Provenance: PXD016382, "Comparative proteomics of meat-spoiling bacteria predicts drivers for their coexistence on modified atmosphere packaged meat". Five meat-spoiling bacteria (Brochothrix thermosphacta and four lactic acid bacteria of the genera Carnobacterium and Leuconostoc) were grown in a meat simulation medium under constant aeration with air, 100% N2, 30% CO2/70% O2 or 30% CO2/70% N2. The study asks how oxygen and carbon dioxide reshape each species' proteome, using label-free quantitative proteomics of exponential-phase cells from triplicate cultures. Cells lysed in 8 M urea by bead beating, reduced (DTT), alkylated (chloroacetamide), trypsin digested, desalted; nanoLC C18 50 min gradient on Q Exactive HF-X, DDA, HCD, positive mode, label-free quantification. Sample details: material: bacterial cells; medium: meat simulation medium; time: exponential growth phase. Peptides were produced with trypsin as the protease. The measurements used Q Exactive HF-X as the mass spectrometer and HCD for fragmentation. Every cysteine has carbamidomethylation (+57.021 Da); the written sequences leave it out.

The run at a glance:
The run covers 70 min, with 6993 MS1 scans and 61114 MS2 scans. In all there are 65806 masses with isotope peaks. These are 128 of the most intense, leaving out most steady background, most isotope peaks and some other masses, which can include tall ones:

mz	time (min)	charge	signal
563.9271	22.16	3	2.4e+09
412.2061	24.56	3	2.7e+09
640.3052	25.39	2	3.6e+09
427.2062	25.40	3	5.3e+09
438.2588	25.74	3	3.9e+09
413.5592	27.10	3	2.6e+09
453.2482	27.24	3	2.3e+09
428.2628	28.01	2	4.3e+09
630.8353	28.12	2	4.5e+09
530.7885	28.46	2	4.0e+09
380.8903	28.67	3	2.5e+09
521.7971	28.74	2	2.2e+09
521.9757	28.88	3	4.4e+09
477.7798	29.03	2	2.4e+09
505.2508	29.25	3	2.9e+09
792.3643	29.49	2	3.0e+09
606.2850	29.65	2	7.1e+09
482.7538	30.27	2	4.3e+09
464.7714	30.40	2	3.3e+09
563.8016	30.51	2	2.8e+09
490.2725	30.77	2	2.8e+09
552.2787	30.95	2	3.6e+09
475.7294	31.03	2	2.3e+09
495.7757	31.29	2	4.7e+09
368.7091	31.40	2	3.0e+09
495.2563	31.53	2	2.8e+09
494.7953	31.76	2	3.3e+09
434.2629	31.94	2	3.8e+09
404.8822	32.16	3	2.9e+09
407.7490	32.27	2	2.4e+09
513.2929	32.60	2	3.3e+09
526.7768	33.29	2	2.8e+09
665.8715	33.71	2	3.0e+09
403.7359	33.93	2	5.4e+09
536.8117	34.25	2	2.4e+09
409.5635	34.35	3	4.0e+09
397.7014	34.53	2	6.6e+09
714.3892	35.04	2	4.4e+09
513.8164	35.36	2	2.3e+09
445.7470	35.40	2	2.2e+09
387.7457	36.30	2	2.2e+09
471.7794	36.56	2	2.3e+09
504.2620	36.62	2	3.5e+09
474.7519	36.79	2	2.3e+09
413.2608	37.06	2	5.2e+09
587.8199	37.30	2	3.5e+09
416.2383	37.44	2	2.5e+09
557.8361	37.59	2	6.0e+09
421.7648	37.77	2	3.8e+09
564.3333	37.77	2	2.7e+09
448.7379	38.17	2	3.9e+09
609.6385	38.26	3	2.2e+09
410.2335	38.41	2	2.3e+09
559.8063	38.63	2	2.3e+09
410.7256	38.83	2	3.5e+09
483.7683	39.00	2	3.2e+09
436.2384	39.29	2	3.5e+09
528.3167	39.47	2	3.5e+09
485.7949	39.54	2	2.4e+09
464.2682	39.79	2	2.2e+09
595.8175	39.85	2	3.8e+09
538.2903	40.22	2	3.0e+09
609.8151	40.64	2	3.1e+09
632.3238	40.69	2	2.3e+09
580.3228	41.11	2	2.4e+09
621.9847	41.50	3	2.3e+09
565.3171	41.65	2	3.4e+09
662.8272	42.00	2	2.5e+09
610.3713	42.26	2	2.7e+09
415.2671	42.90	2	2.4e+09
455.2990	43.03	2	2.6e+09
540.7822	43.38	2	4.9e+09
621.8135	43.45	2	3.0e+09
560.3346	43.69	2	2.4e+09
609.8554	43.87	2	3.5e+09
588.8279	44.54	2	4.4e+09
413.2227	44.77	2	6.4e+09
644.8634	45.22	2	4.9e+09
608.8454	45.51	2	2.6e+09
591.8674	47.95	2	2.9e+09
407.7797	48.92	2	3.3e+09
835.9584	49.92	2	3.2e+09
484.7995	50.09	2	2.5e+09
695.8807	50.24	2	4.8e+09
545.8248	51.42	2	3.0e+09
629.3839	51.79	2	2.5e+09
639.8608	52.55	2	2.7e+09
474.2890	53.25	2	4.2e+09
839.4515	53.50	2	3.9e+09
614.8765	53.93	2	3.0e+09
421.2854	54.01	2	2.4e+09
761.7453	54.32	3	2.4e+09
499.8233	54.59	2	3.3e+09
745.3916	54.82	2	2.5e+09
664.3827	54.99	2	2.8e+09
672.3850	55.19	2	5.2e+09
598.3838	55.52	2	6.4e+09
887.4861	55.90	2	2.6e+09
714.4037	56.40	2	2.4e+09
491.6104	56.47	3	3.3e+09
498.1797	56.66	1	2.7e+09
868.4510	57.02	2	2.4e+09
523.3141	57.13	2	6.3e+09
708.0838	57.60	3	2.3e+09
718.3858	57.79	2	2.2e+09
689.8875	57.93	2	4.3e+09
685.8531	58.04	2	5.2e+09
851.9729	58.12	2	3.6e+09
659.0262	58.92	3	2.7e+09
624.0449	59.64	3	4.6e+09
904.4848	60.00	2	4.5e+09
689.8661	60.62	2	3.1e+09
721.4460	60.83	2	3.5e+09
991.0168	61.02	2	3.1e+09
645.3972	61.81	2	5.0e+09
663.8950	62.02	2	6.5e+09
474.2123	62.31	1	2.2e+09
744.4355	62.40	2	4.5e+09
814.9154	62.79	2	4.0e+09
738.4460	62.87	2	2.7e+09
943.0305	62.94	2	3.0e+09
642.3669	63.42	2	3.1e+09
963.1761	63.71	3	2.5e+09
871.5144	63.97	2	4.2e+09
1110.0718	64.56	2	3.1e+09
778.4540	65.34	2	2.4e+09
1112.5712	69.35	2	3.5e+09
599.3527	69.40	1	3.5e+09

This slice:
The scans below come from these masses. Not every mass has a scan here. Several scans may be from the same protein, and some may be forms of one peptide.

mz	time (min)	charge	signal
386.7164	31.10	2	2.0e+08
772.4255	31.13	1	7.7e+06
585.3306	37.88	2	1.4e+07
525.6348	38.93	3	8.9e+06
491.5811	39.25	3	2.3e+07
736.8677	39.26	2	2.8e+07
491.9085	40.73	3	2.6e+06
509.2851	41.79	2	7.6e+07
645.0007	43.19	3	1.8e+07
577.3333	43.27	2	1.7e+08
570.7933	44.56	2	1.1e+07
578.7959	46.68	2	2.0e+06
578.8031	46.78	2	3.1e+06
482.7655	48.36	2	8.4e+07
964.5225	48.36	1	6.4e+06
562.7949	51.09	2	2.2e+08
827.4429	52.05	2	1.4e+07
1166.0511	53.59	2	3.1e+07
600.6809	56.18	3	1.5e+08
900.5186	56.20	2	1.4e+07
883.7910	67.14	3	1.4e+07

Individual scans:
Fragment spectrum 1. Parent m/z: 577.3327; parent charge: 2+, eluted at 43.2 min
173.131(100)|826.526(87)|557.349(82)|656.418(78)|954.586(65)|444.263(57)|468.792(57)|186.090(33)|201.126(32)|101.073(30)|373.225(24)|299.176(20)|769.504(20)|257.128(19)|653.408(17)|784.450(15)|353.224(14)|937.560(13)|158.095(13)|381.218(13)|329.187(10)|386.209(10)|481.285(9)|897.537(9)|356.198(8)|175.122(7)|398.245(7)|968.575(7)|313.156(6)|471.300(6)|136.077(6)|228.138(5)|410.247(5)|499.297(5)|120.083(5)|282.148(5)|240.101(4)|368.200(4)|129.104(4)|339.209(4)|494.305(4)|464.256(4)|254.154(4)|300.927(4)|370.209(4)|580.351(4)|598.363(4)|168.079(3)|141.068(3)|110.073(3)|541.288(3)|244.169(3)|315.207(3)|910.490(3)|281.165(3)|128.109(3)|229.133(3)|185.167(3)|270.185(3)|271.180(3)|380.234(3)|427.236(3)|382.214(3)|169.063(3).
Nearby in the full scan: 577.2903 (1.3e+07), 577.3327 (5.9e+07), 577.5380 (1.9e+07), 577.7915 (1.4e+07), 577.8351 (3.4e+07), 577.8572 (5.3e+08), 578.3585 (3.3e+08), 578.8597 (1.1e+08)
Peptide call: NAAIMPLQAPK (0.90)
Source protein: Acetolactate synthase AlsS (CKN69_12080, A0A5F0MCT4)
What each peak is:
b2: 186.090
imm Q: 101.073
b3: 257.128
y6: 653.408
y7: 784.450
a2: 158.095
y8: 897.537
y9: 968.575
b3-17: 240.101
y1-18: 129.104
b2-18: 168.079
y2: 244.169
y3: 315.207
b9: 910.490
a3: 229.133
b2-17: 169.063
Likely interfering peptide: TVQGLVIAPTR [z=2] - y1 175.122, b2 201.126, b3 329.187, y3 373.225, b4 386.209, y4 444.263, b5 499.297, y5 557.349, b6 598.363, y6 656.418, y7 769.504, y8 826.526, y9 954.586

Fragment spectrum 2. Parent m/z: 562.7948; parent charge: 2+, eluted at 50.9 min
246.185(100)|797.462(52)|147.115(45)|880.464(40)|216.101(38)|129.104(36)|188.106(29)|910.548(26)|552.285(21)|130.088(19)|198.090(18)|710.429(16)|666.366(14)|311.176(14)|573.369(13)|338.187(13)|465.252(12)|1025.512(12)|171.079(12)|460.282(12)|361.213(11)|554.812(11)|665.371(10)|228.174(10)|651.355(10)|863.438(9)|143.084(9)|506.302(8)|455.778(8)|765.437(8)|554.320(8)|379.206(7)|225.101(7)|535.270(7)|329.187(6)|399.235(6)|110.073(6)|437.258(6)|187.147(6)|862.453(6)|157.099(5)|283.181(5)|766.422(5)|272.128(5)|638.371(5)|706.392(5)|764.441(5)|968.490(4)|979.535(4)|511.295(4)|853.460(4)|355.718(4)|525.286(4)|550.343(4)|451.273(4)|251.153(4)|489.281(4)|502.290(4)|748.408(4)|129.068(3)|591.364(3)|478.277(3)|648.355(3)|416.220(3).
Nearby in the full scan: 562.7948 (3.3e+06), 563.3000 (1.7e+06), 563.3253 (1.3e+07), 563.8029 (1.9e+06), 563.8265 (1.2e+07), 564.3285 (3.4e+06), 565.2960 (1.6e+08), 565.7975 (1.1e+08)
Peptide call: VGDFDLVTMK (0.99)
Source protein: Cell division ATP-binding protein FtsE (ftsE, A0A2R7ZY26)
What each peak is:
y1: 147.115
a2: 129.104
y1-17: 130.088
y9: 1025.512
y3: 379.206
b2: 157.099
b3: 272.128
y6: 706.392
y8: 968.490
y7: 853.460
y5: 591.364
y4: 478.277

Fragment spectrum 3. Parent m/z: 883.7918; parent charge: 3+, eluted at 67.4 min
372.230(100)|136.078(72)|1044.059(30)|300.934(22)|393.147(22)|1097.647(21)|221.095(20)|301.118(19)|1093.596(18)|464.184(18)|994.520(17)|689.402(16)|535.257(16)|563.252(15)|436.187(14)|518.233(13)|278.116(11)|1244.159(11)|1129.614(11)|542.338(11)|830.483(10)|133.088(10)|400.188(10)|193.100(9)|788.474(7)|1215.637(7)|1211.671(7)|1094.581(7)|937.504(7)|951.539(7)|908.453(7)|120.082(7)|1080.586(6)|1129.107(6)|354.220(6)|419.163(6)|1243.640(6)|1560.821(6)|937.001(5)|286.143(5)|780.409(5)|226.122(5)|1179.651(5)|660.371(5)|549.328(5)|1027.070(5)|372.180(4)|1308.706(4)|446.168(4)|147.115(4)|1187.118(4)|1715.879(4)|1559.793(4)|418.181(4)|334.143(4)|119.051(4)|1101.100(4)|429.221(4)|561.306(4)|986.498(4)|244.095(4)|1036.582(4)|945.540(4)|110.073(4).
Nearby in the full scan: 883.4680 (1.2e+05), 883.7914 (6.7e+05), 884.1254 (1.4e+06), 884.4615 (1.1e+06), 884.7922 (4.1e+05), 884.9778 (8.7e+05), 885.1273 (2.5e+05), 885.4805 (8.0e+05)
Peptide call: YGGDAVVDSLINHEVEYVFGIPGAK (0.99)
Source protein: Acetolactate synthase AlsS (CKN69_12080, A0A5F0MCT4)
What each peak is:
y4: 372.230
imm Y: 136.078
y19^2+: 1044.059
b4: 393.147
b2: 221.095
internal-GGDA: 301.118
y20^2+: 1093.596
b5: 464.184
y18^2+: 994.520
y7: 689.402
a6: 535.257
b6: 563.252
a5: 436.187
b3: 278.116
y21^2+ isotope: 1129.614
y6: 542.338
a2: 193.100
y8: 788.474
y17^2+ isotope: 937.504
y9: 951.539
imm F: 120.082
y10: 1080.586
y21^2+: 1129.107
y4-18: 354.220
y24^2+: 1243.640
y17^2+: 937.001
internal-DAV: 286.143
y14^2+: 780.409
internal-PGA: 226.122
y11: 1179.651
y12: 1308.706
b5-18: 446.168
y1: 147.115
y14: 1559.793
internal-GDA: 244.095
imm H: 110.073

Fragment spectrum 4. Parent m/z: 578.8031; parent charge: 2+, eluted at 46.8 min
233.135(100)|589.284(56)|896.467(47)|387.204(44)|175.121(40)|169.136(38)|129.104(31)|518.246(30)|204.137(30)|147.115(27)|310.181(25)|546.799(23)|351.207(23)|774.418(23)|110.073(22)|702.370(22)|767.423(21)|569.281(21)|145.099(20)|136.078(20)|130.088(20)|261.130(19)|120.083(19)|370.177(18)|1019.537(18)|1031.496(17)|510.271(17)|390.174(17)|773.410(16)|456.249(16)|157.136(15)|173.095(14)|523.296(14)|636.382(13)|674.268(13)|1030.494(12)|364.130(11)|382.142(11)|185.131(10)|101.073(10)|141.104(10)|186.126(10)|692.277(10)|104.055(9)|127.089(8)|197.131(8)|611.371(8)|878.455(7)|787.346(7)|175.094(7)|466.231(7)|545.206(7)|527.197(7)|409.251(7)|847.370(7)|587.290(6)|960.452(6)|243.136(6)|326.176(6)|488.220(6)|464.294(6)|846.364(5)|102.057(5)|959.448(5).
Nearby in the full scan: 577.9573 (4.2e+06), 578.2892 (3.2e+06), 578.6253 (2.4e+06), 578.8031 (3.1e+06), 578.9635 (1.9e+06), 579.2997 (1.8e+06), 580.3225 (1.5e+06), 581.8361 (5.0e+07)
Peptide call: M(+15.99)IEMLNVYK (0.90)
Source protein: Cell division ATP-binding protein FtsE (ftsE, A0A2R7ZY26)
What each peak is:
a2: 233.135
y7: 896.467
y1-18: 129.104
y1: 147.115
y2: 310.181
parent-64^2+: 546.799
y6: 767.423
imm Y: 136.078
y1-17: 130.088
b2: 261.130
b3: 390.174
y4: 523.296
y5: 636.382
imm M: 104.055
b2-64: 197.131
y7-18: 878.455
y3: 409.251
b3-64: 326.176
imm E: 102.057
Likely interfering peptide: TAQFHCTLALAMPDR [z=3] - b2 173.095, y1 175.121, y3 387.204, y4 518.246, y5 589.284, y6 702.370, y7 773.410, b7 846.364, b8 959.448, b9 1030.494

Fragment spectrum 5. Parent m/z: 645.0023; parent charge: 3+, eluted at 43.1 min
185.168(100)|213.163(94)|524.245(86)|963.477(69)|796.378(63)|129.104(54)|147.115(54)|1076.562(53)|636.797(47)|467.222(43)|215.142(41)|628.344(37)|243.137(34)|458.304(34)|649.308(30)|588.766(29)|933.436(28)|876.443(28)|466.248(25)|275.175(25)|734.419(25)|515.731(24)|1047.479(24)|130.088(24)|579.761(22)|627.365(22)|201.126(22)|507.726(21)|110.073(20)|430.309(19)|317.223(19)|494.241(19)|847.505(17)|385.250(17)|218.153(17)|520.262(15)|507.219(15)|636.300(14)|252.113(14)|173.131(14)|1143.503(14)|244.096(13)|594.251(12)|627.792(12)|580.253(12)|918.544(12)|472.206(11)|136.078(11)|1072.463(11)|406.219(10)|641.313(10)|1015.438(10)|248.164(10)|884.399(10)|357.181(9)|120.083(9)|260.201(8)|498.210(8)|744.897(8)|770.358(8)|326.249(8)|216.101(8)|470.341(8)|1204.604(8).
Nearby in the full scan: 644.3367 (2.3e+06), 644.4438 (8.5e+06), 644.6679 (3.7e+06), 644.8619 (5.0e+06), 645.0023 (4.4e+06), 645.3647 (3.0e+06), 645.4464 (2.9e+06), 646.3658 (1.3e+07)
Peptide call: LTHQSM(+15.99)DNAALFEPITK isolated at M+1 (0.95)
Source protein: Acetolactate synthase AlsS (CKN69_12080, A0A5F0MCT4)
What each peak is:
y1-18: 129.104
y1: 147.115
b2: 215.142
y4: 458.304
y6: 734.419
y1-17: 130.088
b9^2+: 507.726
imm H: 110.073
y7: 847.505
y8: 918.544
b8^2+: 472.206
y2: 248.164
imm F: 120.083

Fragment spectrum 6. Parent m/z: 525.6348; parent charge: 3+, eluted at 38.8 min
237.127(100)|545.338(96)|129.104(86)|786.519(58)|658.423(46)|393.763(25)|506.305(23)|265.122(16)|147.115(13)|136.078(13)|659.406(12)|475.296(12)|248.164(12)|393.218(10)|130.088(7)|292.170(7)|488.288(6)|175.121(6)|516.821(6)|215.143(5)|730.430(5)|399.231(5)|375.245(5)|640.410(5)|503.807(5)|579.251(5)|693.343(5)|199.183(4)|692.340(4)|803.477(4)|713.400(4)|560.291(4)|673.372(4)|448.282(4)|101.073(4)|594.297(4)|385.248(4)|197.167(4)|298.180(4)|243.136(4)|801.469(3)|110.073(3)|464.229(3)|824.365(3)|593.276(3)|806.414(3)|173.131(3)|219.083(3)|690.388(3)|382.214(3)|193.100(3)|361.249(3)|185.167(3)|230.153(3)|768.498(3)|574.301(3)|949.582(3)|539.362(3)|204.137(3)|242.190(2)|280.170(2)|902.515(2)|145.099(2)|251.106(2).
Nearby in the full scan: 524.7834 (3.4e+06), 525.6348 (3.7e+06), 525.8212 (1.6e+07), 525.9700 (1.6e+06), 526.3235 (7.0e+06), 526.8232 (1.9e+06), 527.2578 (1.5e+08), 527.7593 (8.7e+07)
Peptide call: KYPNGITAANGLTVR (0.99)
Source protein: Cell division ATP-binding protein FtsE (ftsE, A0A2R7ZY26)
What each peak is:
imm Y: 136.078
b2: 292.170
y1: 175.121
y7: 730.430
y3: 375.245
y7-17: 713.400
b5: 560.291
b6: 673.372
y8: 801.469
internal-PNGI: 382.214
y9: 902.515
Likely interfering peptide: TYKIPSLTK [z=2] - y1 147.115, y2 248.164, b2 265.122, y3 361.249, b3 393.218, y4 448.282, b4 506.305, y5 545.338, y6 658.423, b6 690.388, y7 786.519, b7 803.477, y8 949.582

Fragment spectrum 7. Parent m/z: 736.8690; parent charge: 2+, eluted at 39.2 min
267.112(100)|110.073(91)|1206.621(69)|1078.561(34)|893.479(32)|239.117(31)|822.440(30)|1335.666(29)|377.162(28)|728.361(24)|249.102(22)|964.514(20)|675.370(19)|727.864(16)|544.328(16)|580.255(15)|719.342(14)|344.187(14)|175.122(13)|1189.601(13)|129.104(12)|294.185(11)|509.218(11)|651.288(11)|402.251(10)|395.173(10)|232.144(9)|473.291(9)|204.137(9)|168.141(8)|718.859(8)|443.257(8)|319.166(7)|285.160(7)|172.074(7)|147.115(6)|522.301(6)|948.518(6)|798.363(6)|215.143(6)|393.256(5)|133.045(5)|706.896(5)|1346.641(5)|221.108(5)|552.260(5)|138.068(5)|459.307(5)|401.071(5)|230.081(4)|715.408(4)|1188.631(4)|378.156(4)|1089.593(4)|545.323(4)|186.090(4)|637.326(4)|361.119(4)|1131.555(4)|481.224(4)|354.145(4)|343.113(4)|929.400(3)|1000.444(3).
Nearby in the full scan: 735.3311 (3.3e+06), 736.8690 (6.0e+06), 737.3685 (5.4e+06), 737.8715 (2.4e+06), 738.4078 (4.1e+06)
Peptide call: HEQNAAFMAAGIGR (0.99)
Source protein: Acetolactate synthase AlsS (CKN69_12080, A0A5F0MCT4)
What each peak is:
b2: 267.112
imm H: 110.073
y12: 1206.621
y11: 1078.561
y9: 893.479
a2: 239.117
y8: 822.440
y13: 1335.666
b3-18: 377.162
parent-17^2+: 728.361
b2-18: 249.102
y10: 964.514
y7: 675.370
parent-18^2+: 727.864
y6: 544.328
b5: 580.255
y1: 175.122
y12-17: 1189.601
b4: 509.218
b6: 651.288
y4: 402.251
b3: 395.173
y2: 232.144
y5: 473.291
b7: 798.363
a5: 552.260
internal-NA: 186.090
a4: 481.224
b8: 929.400
b9: 1000.444

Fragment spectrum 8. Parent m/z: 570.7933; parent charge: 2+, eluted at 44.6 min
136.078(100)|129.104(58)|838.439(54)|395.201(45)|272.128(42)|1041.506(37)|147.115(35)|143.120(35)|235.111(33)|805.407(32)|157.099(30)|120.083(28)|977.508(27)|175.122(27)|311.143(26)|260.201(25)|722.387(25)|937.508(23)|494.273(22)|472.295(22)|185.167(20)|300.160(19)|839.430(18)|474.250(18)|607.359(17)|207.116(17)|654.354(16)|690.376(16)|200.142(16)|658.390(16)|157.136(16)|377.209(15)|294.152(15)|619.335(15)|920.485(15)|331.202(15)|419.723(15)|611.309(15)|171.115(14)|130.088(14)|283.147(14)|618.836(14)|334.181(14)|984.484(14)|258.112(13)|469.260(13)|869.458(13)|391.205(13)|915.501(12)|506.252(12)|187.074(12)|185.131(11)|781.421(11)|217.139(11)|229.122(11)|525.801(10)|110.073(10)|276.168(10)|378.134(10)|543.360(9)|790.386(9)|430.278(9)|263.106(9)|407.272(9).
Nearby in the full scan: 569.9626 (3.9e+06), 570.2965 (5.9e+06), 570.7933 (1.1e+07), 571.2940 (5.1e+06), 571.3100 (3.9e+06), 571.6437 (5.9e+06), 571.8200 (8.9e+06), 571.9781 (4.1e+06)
Relative to scan 2, this peptide measures about 16.00 Da heavier. Recurring here: that scan's b2, b3 and y1. Shifted by that mass: that scan's y3 to 395.201, y4 to 494.273, y5 to 607.359, y6 to 722.387, y7 to 869.458.
Peptide call: VGDFDLVTM(+15.99)K (0.99)
Source protein: Cell division ATP-binding protein FtsE (ftsE, A0A2R7ZY26)
What each peak is:
a2: 129.104
y3: 395.201
b3: 272.128
y9: 1041.506
y1: 147.115
b2: 157.099
imm F: 120.083
y9-64: 977.508
y6: 722.387
y4: 494.273
y5: 607.359
y6-64: 658.390
y2: 294.152
y8-64: 920.485
y3-64: 331.202
y1-17: 130.088
y8: 984.484
y7: 869.458
internal-DFD: 378.134
y5-64: 543.360
Likely interfering peptide: SKEM(+15.99)LNALDALETEK [z=3] - y3 377.209, y4 506.252, y5 619.335, y6 690.376, b7 790.386, y7 805.407

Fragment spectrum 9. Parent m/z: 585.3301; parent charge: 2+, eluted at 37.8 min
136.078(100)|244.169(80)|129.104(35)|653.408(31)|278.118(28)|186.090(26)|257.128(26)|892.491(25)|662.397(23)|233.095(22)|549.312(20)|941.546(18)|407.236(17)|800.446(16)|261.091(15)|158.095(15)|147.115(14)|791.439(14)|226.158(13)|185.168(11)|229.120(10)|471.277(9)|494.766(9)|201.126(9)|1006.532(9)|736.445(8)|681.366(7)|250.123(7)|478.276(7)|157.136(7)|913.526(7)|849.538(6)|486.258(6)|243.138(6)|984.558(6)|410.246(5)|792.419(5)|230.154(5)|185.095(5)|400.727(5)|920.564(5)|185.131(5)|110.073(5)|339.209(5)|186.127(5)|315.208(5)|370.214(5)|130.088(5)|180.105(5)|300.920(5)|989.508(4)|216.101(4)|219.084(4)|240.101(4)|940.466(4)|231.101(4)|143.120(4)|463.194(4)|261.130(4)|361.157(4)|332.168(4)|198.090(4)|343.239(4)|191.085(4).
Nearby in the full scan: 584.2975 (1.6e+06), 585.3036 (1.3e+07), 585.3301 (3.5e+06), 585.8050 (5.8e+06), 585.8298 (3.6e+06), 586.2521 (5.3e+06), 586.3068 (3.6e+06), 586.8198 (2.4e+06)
Against scan 1, the neutral mass is about 15.99 Da heavier. The peaks in common include that scan's b2, b3, y2, y3 and y6. Moved by the same mass: that scan's y7 to 800.446, y8 to 913.526.
Peptide call: NAAIM(+15.99)PLQAPK (0.99)
Source protein: Acetolactate synthase AlsS (CKN69_12080, A0A5F0MCT4)
What each peak is:
y2: 244.169
y1-18: 129.104
y6: 653.408
b2: 186.090
b3: 257.128
y7: 800.446
a2: 158.095
y1: 147.115
y2-18: 226.158
y7-64: 736.445
y8: 913.526
y8-64: 849.538
internal-PLQA: 410.246
y7^2+: 400.727
y9-64: 920.564
internal-PLQ: 339.209
y3: 315.208
b4: 370.214
y1-17: 130.088
b3-17: 240.101
internal-AIM(+15.99): 332.168
Likely interfering peptide: YNTELAAYPK [z=2] - b2 278.118, y3 407.236, y4 478.276, y5 549.312, y6 662.397, y7 791.439, y8 892.491, y9 1006.532

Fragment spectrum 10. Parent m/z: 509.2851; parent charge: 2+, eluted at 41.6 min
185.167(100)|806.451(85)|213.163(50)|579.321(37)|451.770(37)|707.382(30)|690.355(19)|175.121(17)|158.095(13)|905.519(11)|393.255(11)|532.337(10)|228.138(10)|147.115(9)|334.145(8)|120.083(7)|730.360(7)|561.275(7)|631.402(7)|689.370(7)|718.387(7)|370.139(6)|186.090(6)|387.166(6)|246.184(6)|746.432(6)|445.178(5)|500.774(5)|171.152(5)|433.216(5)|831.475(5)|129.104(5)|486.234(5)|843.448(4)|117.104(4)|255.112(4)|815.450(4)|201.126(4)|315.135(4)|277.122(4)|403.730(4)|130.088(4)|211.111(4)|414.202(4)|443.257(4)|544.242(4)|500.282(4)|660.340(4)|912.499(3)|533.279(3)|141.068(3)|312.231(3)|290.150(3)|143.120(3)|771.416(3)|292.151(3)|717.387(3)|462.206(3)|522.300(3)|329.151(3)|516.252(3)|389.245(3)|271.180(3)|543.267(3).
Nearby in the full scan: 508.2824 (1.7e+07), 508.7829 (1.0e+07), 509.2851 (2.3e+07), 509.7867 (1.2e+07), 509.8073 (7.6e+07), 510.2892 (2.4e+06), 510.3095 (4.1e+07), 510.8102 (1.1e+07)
Peptide call: DRDVPFLR (0.99)
Source protein: Cell division ATP-binding protein FtsE (ftsE, A0A2R7ZY26)
What each peak is:
y7^2+: 451.770
y1: 175.121
y1-17: 158.095
y4: 532.337
imm F: 120.083
b6: 730.360
y5: 631.402
b3-17: 370.139
b3: 387.166
y6: 746.432
parent-17^2+: 500.774
b4: 486.234
b7: 843.448
b2-17: 255.112
a7: 815.450
y7-17^2+: 443.257
parent-18^2+: 500.282
b5^2+: 292.151
y2-17: 271.180
Likely interfering peptide: LVVQGEFVK [z=2] - y1 147.115, b2 213.163, y2 246.184, b3 312.231, y3 393.255, y4 522.300, y5 579.321, y6 707.382, y7 806.451, y8 905.519

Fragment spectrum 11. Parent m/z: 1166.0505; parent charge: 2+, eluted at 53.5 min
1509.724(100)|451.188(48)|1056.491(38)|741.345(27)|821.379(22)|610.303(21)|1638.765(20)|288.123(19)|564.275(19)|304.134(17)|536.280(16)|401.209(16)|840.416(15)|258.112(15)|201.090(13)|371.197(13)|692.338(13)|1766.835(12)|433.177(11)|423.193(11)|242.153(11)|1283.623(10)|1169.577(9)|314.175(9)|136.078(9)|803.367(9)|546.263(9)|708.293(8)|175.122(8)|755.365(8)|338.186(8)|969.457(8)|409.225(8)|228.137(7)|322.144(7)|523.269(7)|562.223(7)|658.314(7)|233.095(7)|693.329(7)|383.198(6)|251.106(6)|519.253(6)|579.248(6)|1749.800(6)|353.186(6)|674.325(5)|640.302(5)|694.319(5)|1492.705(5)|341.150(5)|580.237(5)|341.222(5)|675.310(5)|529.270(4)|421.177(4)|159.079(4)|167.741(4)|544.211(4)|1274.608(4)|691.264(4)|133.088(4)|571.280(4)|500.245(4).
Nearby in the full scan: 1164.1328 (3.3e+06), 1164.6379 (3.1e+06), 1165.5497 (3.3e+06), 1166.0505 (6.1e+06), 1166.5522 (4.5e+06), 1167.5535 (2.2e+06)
Peptide call: YSAEIQEPENISEVMSNAYR isolated at M+1 (0.99)
Source protein: Acetolactate synthase AlsS (CKN69_12080, A0A5F0MCT4)
What each peak is:
y13: 1509.724
b4: 451.188
y9: 1056.491
y6: 741.345
b7: 821.379
y5: 610.303
y14: 1638.765
internal-SAE: 288.123
b5: 564.275
b3-18: 304.134
a5: 536.280
internal-SAEI: 401.209
y7: 840.416
internal-QE: 258.112
internal-AE: 201.090
internal-EIQ: 371.197
b6: 692.338
y15: 1766.835
b4-18: 433.177
a4: 423.193
internal-IQ: 242.153
y11: 1283.623
y10: 1169.577
internal-AEI: 314.175
imm Y: 136.078
b7-18: 803.367
b5-18: 546.263
y1: 175.122
y13^2+: 755.365
y2: 338.186
y8: 969.457
y3: 409.225
internal-NI: 228.137
b3: 322.144
y4: 523.269
b2-18: 233.095
b2: 251.106
y15-17: 1749.800
internal-EIQ-18: 353.186
b6-18: 674.325
y13-17: 1492.705
internal-PEN: 341.150
b6-17: 675.310
internal-SA: 159.079
b11: 1274.608
internal-EIQE: 500.245

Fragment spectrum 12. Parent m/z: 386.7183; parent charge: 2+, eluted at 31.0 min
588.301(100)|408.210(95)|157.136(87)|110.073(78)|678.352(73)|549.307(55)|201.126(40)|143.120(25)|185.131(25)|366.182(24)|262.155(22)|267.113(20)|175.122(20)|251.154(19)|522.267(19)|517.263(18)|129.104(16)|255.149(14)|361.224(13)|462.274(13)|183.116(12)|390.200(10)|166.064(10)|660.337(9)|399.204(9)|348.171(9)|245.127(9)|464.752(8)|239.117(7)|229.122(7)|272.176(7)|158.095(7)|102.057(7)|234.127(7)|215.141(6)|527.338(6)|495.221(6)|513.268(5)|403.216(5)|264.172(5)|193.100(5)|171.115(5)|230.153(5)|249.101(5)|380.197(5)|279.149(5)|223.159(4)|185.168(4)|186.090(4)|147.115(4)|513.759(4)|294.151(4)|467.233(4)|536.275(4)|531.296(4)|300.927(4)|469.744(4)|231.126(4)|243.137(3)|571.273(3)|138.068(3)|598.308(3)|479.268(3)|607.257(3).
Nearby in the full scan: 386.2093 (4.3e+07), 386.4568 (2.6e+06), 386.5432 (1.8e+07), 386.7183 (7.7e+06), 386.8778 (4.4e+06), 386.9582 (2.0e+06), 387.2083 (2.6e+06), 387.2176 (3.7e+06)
Peptide call: AIANMPR (0.90)
Source protein: Cell division ATP-binding protein FtsE (ftsE, A0A2R7ZY26)
What each peak is:
y5: 588.301
a2: 157.136
b2: 185.131
y1: 175.122
y4: 517.263
y2-17: 255.149
y2: 272.176
y1-17: 158.095
y3: 403.216
y5-17: 571.273
b6: 598.308

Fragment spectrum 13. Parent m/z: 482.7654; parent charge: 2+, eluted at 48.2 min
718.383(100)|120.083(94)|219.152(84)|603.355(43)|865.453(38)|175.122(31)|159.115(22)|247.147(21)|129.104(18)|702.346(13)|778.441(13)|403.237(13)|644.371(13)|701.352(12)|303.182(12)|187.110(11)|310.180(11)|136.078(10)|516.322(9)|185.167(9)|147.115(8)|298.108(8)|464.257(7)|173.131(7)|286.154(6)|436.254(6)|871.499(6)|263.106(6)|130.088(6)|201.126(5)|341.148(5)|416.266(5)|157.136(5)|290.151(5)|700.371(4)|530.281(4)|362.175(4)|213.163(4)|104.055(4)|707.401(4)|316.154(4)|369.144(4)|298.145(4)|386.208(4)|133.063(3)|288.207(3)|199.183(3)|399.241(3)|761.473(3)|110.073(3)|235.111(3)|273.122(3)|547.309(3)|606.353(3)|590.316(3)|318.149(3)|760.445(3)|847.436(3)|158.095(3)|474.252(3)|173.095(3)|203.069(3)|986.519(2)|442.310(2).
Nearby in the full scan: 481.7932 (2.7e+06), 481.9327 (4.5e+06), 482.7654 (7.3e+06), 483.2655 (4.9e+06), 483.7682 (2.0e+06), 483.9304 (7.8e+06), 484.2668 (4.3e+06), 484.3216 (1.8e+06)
Peptide call: VFDSLLDR (0.99)
Source protein: Acetolactate synthase AlsS (CKN69_12080, A0A5F0MCT4)
What each peak is:
y6: 718.383
imm F: 120.083
a2: 219.152
y5: 603.355
y7: 865.453
y1: 175.122
b2: 247.147
y3: 403.237
y6-17: 701.352
y4: 516.322
internal-SL-28: 173.131
internal-FD: 263.106
internal-SL: 201.126
y2: 290.151
y6-18: 700.371
b3: 362.175
internal-DSL: 316.154
internal-DSL-18: 298.145
y3-17: 386.208
internal-FD-28: 235.111
y2-17: 273.122
y7-18: 847.436
y1-17: 158.095
parent-17^2+: 474.252
internal-DS: 203.069

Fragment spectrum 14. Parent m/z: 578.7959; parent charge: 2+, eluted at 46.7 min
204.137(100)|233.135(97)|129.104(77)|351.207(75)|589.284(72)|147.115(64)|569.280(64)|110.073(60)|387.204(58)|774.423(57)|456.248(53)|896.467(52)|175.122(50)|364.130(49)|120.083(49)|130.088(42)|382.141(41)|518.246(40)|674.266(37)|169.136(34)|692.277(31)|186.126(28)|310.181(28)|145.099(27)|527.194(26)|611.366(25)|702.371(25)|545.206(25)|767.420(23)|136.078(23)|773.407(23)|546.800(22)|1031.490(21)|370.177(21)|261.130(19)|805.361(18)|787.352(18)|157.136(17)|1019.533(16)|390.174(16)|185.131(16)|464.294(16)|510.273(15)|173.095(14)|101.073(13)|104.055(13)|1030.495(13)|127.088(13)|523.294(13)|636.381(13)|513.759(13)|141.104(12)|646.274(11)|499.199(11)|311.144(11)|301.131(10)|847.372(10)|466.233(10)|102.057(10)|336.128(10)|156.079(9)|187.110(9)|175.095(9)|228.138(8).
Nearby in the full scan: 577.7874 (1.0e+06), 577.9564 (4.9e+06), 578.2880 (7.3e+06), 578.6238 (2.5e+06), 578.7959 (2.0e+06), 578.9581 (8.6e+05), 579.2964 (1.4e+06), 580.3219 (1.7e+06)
The same precursor as scan 4 and at about the same time. The peaks in common include that scan's b2, b3, y1, y2, y4, y5, y6 and y7.
Peptide call: M(+15.99)IEMLNVYK (0.90)
Source protein: Cell division ATP-binding protein FtsE (ftsE, A0A2R7ZY26)
What each peak is:
a2: 233.135
y1-18: 129.104
y1: 147.115
y7: 896.467
y1-17: 130.088
y2: 310.181
y6: 767.420
imm Y: 136.078
parent-64^2+: 546.800
b2: 261.130
b3: 390.174
imm M: 104.055
y4: 523.294
y5: 636.381
imm E: 102.057
Likely interfering peptide: TAQFHCTLALAMPDR [z=3] - b2 173.095, y1 175.122, y3 387.204, y4 518.246, y5 589.284, y6 702.371, y7 773.407, b9 1030.495

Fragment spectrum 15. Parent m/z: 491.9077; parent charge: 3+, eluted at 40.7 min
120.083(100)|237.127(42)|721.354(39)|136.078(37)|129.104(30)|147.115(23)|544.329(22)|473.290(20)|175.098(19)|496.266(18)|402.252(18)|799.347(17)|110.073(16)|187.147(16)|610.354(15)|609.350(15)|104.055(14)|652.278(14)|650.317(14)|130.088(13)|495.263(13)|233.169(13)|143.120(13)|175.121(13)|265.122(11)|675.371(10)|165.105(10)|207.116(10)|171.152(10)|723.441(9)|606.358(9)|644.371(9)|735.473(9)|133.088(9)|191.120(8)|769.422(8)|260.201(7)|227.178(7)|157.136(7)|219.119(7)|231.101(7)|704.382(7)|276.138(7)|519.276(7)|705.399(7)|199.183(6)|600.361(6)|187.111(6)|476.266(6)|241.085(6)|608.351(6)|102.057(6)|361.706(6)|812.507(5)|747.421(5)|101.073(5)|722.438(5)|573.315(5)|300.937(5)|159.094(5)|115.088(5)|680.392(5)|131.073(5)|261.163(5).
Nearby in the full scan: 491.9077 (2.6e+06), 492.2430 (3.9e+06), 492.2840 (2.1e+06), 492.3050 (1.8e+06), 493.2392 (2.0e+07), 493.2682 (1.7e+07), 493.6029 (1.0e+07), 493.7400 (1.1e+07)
Compared with scan 7, the neutral mass is about 0.98 Da heavier. Recurring here: scan 7's y1, y4, y5, y6 and y7. Moved by the same mass: that scan's b6 to 652.278, b7 to 799.347.
Peptide call: HEQN(+0.98)AAFMAAGIGR (0.75); or HEQ(+0.98)NAAFMAAGIGR (0.05)
The doubt is over which residue is modified.
Source protein: Acetolactate synthase AlsS (CKN69_12080, A0A5F0MCT4)
What each peak is (first sequence):
imm F: 120.083
y6: 544.329
y5: 473.290
y4: 402.252
b7: 799.347
imm H: 110.073
imm M: 104.055
b6: 652.278
y1: 175.121
y7: 675.371
imm E: 102.057
imm Q: 101.073

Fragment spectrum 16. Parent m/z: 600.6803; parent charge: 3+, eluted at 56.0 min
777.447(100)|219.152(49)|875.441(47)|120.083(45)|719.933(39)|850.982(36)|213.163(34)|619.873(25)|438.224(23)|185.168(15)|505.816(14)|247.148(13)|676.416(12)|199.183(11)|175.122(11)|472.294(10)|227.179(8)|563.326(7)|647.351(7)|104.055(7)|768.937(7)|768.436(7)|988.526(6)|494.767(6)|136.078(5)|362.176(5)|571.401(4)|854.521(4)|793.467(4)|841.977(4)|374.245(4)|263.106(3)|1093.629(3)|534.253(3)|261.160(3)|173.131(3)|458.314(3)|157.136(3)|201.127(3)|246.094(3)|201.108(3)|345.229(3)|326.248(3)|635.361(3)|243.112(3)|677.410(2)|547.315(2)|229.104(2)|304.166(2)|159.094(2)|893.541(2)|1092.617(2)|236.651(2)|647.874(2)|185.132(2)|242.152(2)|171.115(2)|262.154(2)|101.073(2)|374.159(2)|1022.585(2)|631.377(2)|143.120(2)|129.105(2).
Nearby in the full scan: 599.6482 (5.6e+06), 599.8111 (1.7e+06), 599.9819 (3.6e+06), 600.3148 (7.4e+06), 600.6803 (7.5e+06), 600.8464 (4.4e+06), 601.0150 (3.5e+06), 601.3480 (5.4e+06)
Compared with scan 13, this peptide measures about 835.50 Da heavier. The peaks in common include that scan's b2, b3 and y1.
Peptide call: VFDSLLDRGPELIVAR (0.99)
Source protein: Acetolactate synthase AlsS (CKN69_12080, A0A5F0MCT4)
What each peak is:
y14^2+: 777.447
a2: 219.152
imm F: 120.083
y13^2+: 719.933
y15^2+: 850.982
internal-IV: 213.163
y11^2+: 619.873
internal-IV-28: 185.168
y9^2+: 505.816
b2: 247.148
y12^2+: 676.416
internal-LL-28: 199.183
y1: 175.122
internal-LL: 227.179
y10^2+: 563.326
b14-18^2+: 768.937
y14-18^2+: 768.436
b3: 362.176
y5: 571.401
y8: 854.521
y15-18^2+: 841.977
internal-FD: 263.106
internal-SL-28: 173.131
y4: 458.314
internal-SL: 201.127
y3: 345.229
internal-LIV: 326.248
internal-VA: 171.115
internal-VA-28: 143.120

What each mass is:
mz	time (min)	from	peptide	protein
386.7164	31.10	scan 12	AIANMPR	ftsE
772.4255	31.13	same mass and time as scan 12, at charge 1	AIANMPR	ftsE
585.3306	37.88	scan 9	NAAIM(+15.99)PLQAPK	Acetolactate synthase AlsS (A0A5F0MCT4)
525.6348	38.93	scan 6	KYPNGITAANGLTVR	ftsE
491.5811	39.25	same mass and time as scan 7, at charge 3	HEQNAAFMAAGIGR	Acetolactate synthase AlsS (A0A5F0MCT4)
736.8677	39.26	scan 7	HEQNAAFMAAGIGR	Acetolactate synthase AlsS (A0A5F0MCT4)
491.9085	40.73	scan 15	HEQN(+0.98)AAFMAAGIGR (site uncertain)	Acetolactate synthase AlsS (A0A5F0MCT4)
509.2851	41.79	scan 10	DRDVPFLR	ftsE
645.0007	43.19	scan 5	LTHQSM(+15.99)DNAALFEPITK isolated at M+1	Acetolactate synthase AlsS (A0A5F0MCT4)
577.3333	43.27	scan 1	NAAIMPLQAPK	Acetolactate synthase AlsS (A0A5F0MCT4)
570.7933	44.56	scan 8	VGDFDLVTM(+15.99)K	ftsE
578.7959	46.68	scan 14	M(+15.99)IEMLNVYK	ftsE
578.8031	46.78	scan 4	M(+15.99)IEMLNVYK	ftsE
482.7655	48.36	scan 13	VFDSLLDR	Acetolactate synthase AlsS (A0A5F0MCT4)
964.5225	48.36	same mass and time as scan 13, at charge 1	VFDSLLDR	Acetolactate synthase AlsS (A0A5F0MCT4)
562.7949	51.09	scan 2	VGDFDLVTMK	ftsE
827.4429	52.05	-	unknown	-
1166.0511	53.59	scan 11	YSAEIQEPENISEVMSNAYR isolated at M+1	Acetolactate synthase AlsS (A0A5F0MCT4)
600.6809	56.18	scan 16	VFDSLLDRGPELIVAR	Acetolactate synthase AlsS (A0A5F0MCT4)
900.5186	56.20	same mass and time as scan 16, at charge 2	VFDSLLDRGPELIVAR	Acetolactate synthase AlsS (A0A5F0MCT4)
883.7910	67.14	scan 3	YGGDAVVDSLINHEVEYVFGIPGAK	Acetolactate synthase AlsS (A0A5F0MCT4)

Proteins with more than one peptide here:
- Scans 1, 3, 5, 7, 9, 11, 13, 15 and 16: 7 peptides of Acetolactate synthase AlsS (CKN69_12080, A0A5F0MCT4). These scans cover residues 7-31, 35-64, 112-148 and 173-183 of its 554 residues.
- Scans 2, 4, 6, 8, 10, 12 and 14: 5 peptides of Cell division ATP-binding protein FtsE (ftsE, A0A2R7ZY26). These scans cover residues 1-24, 61-78 and 151-157 of its 228 residues.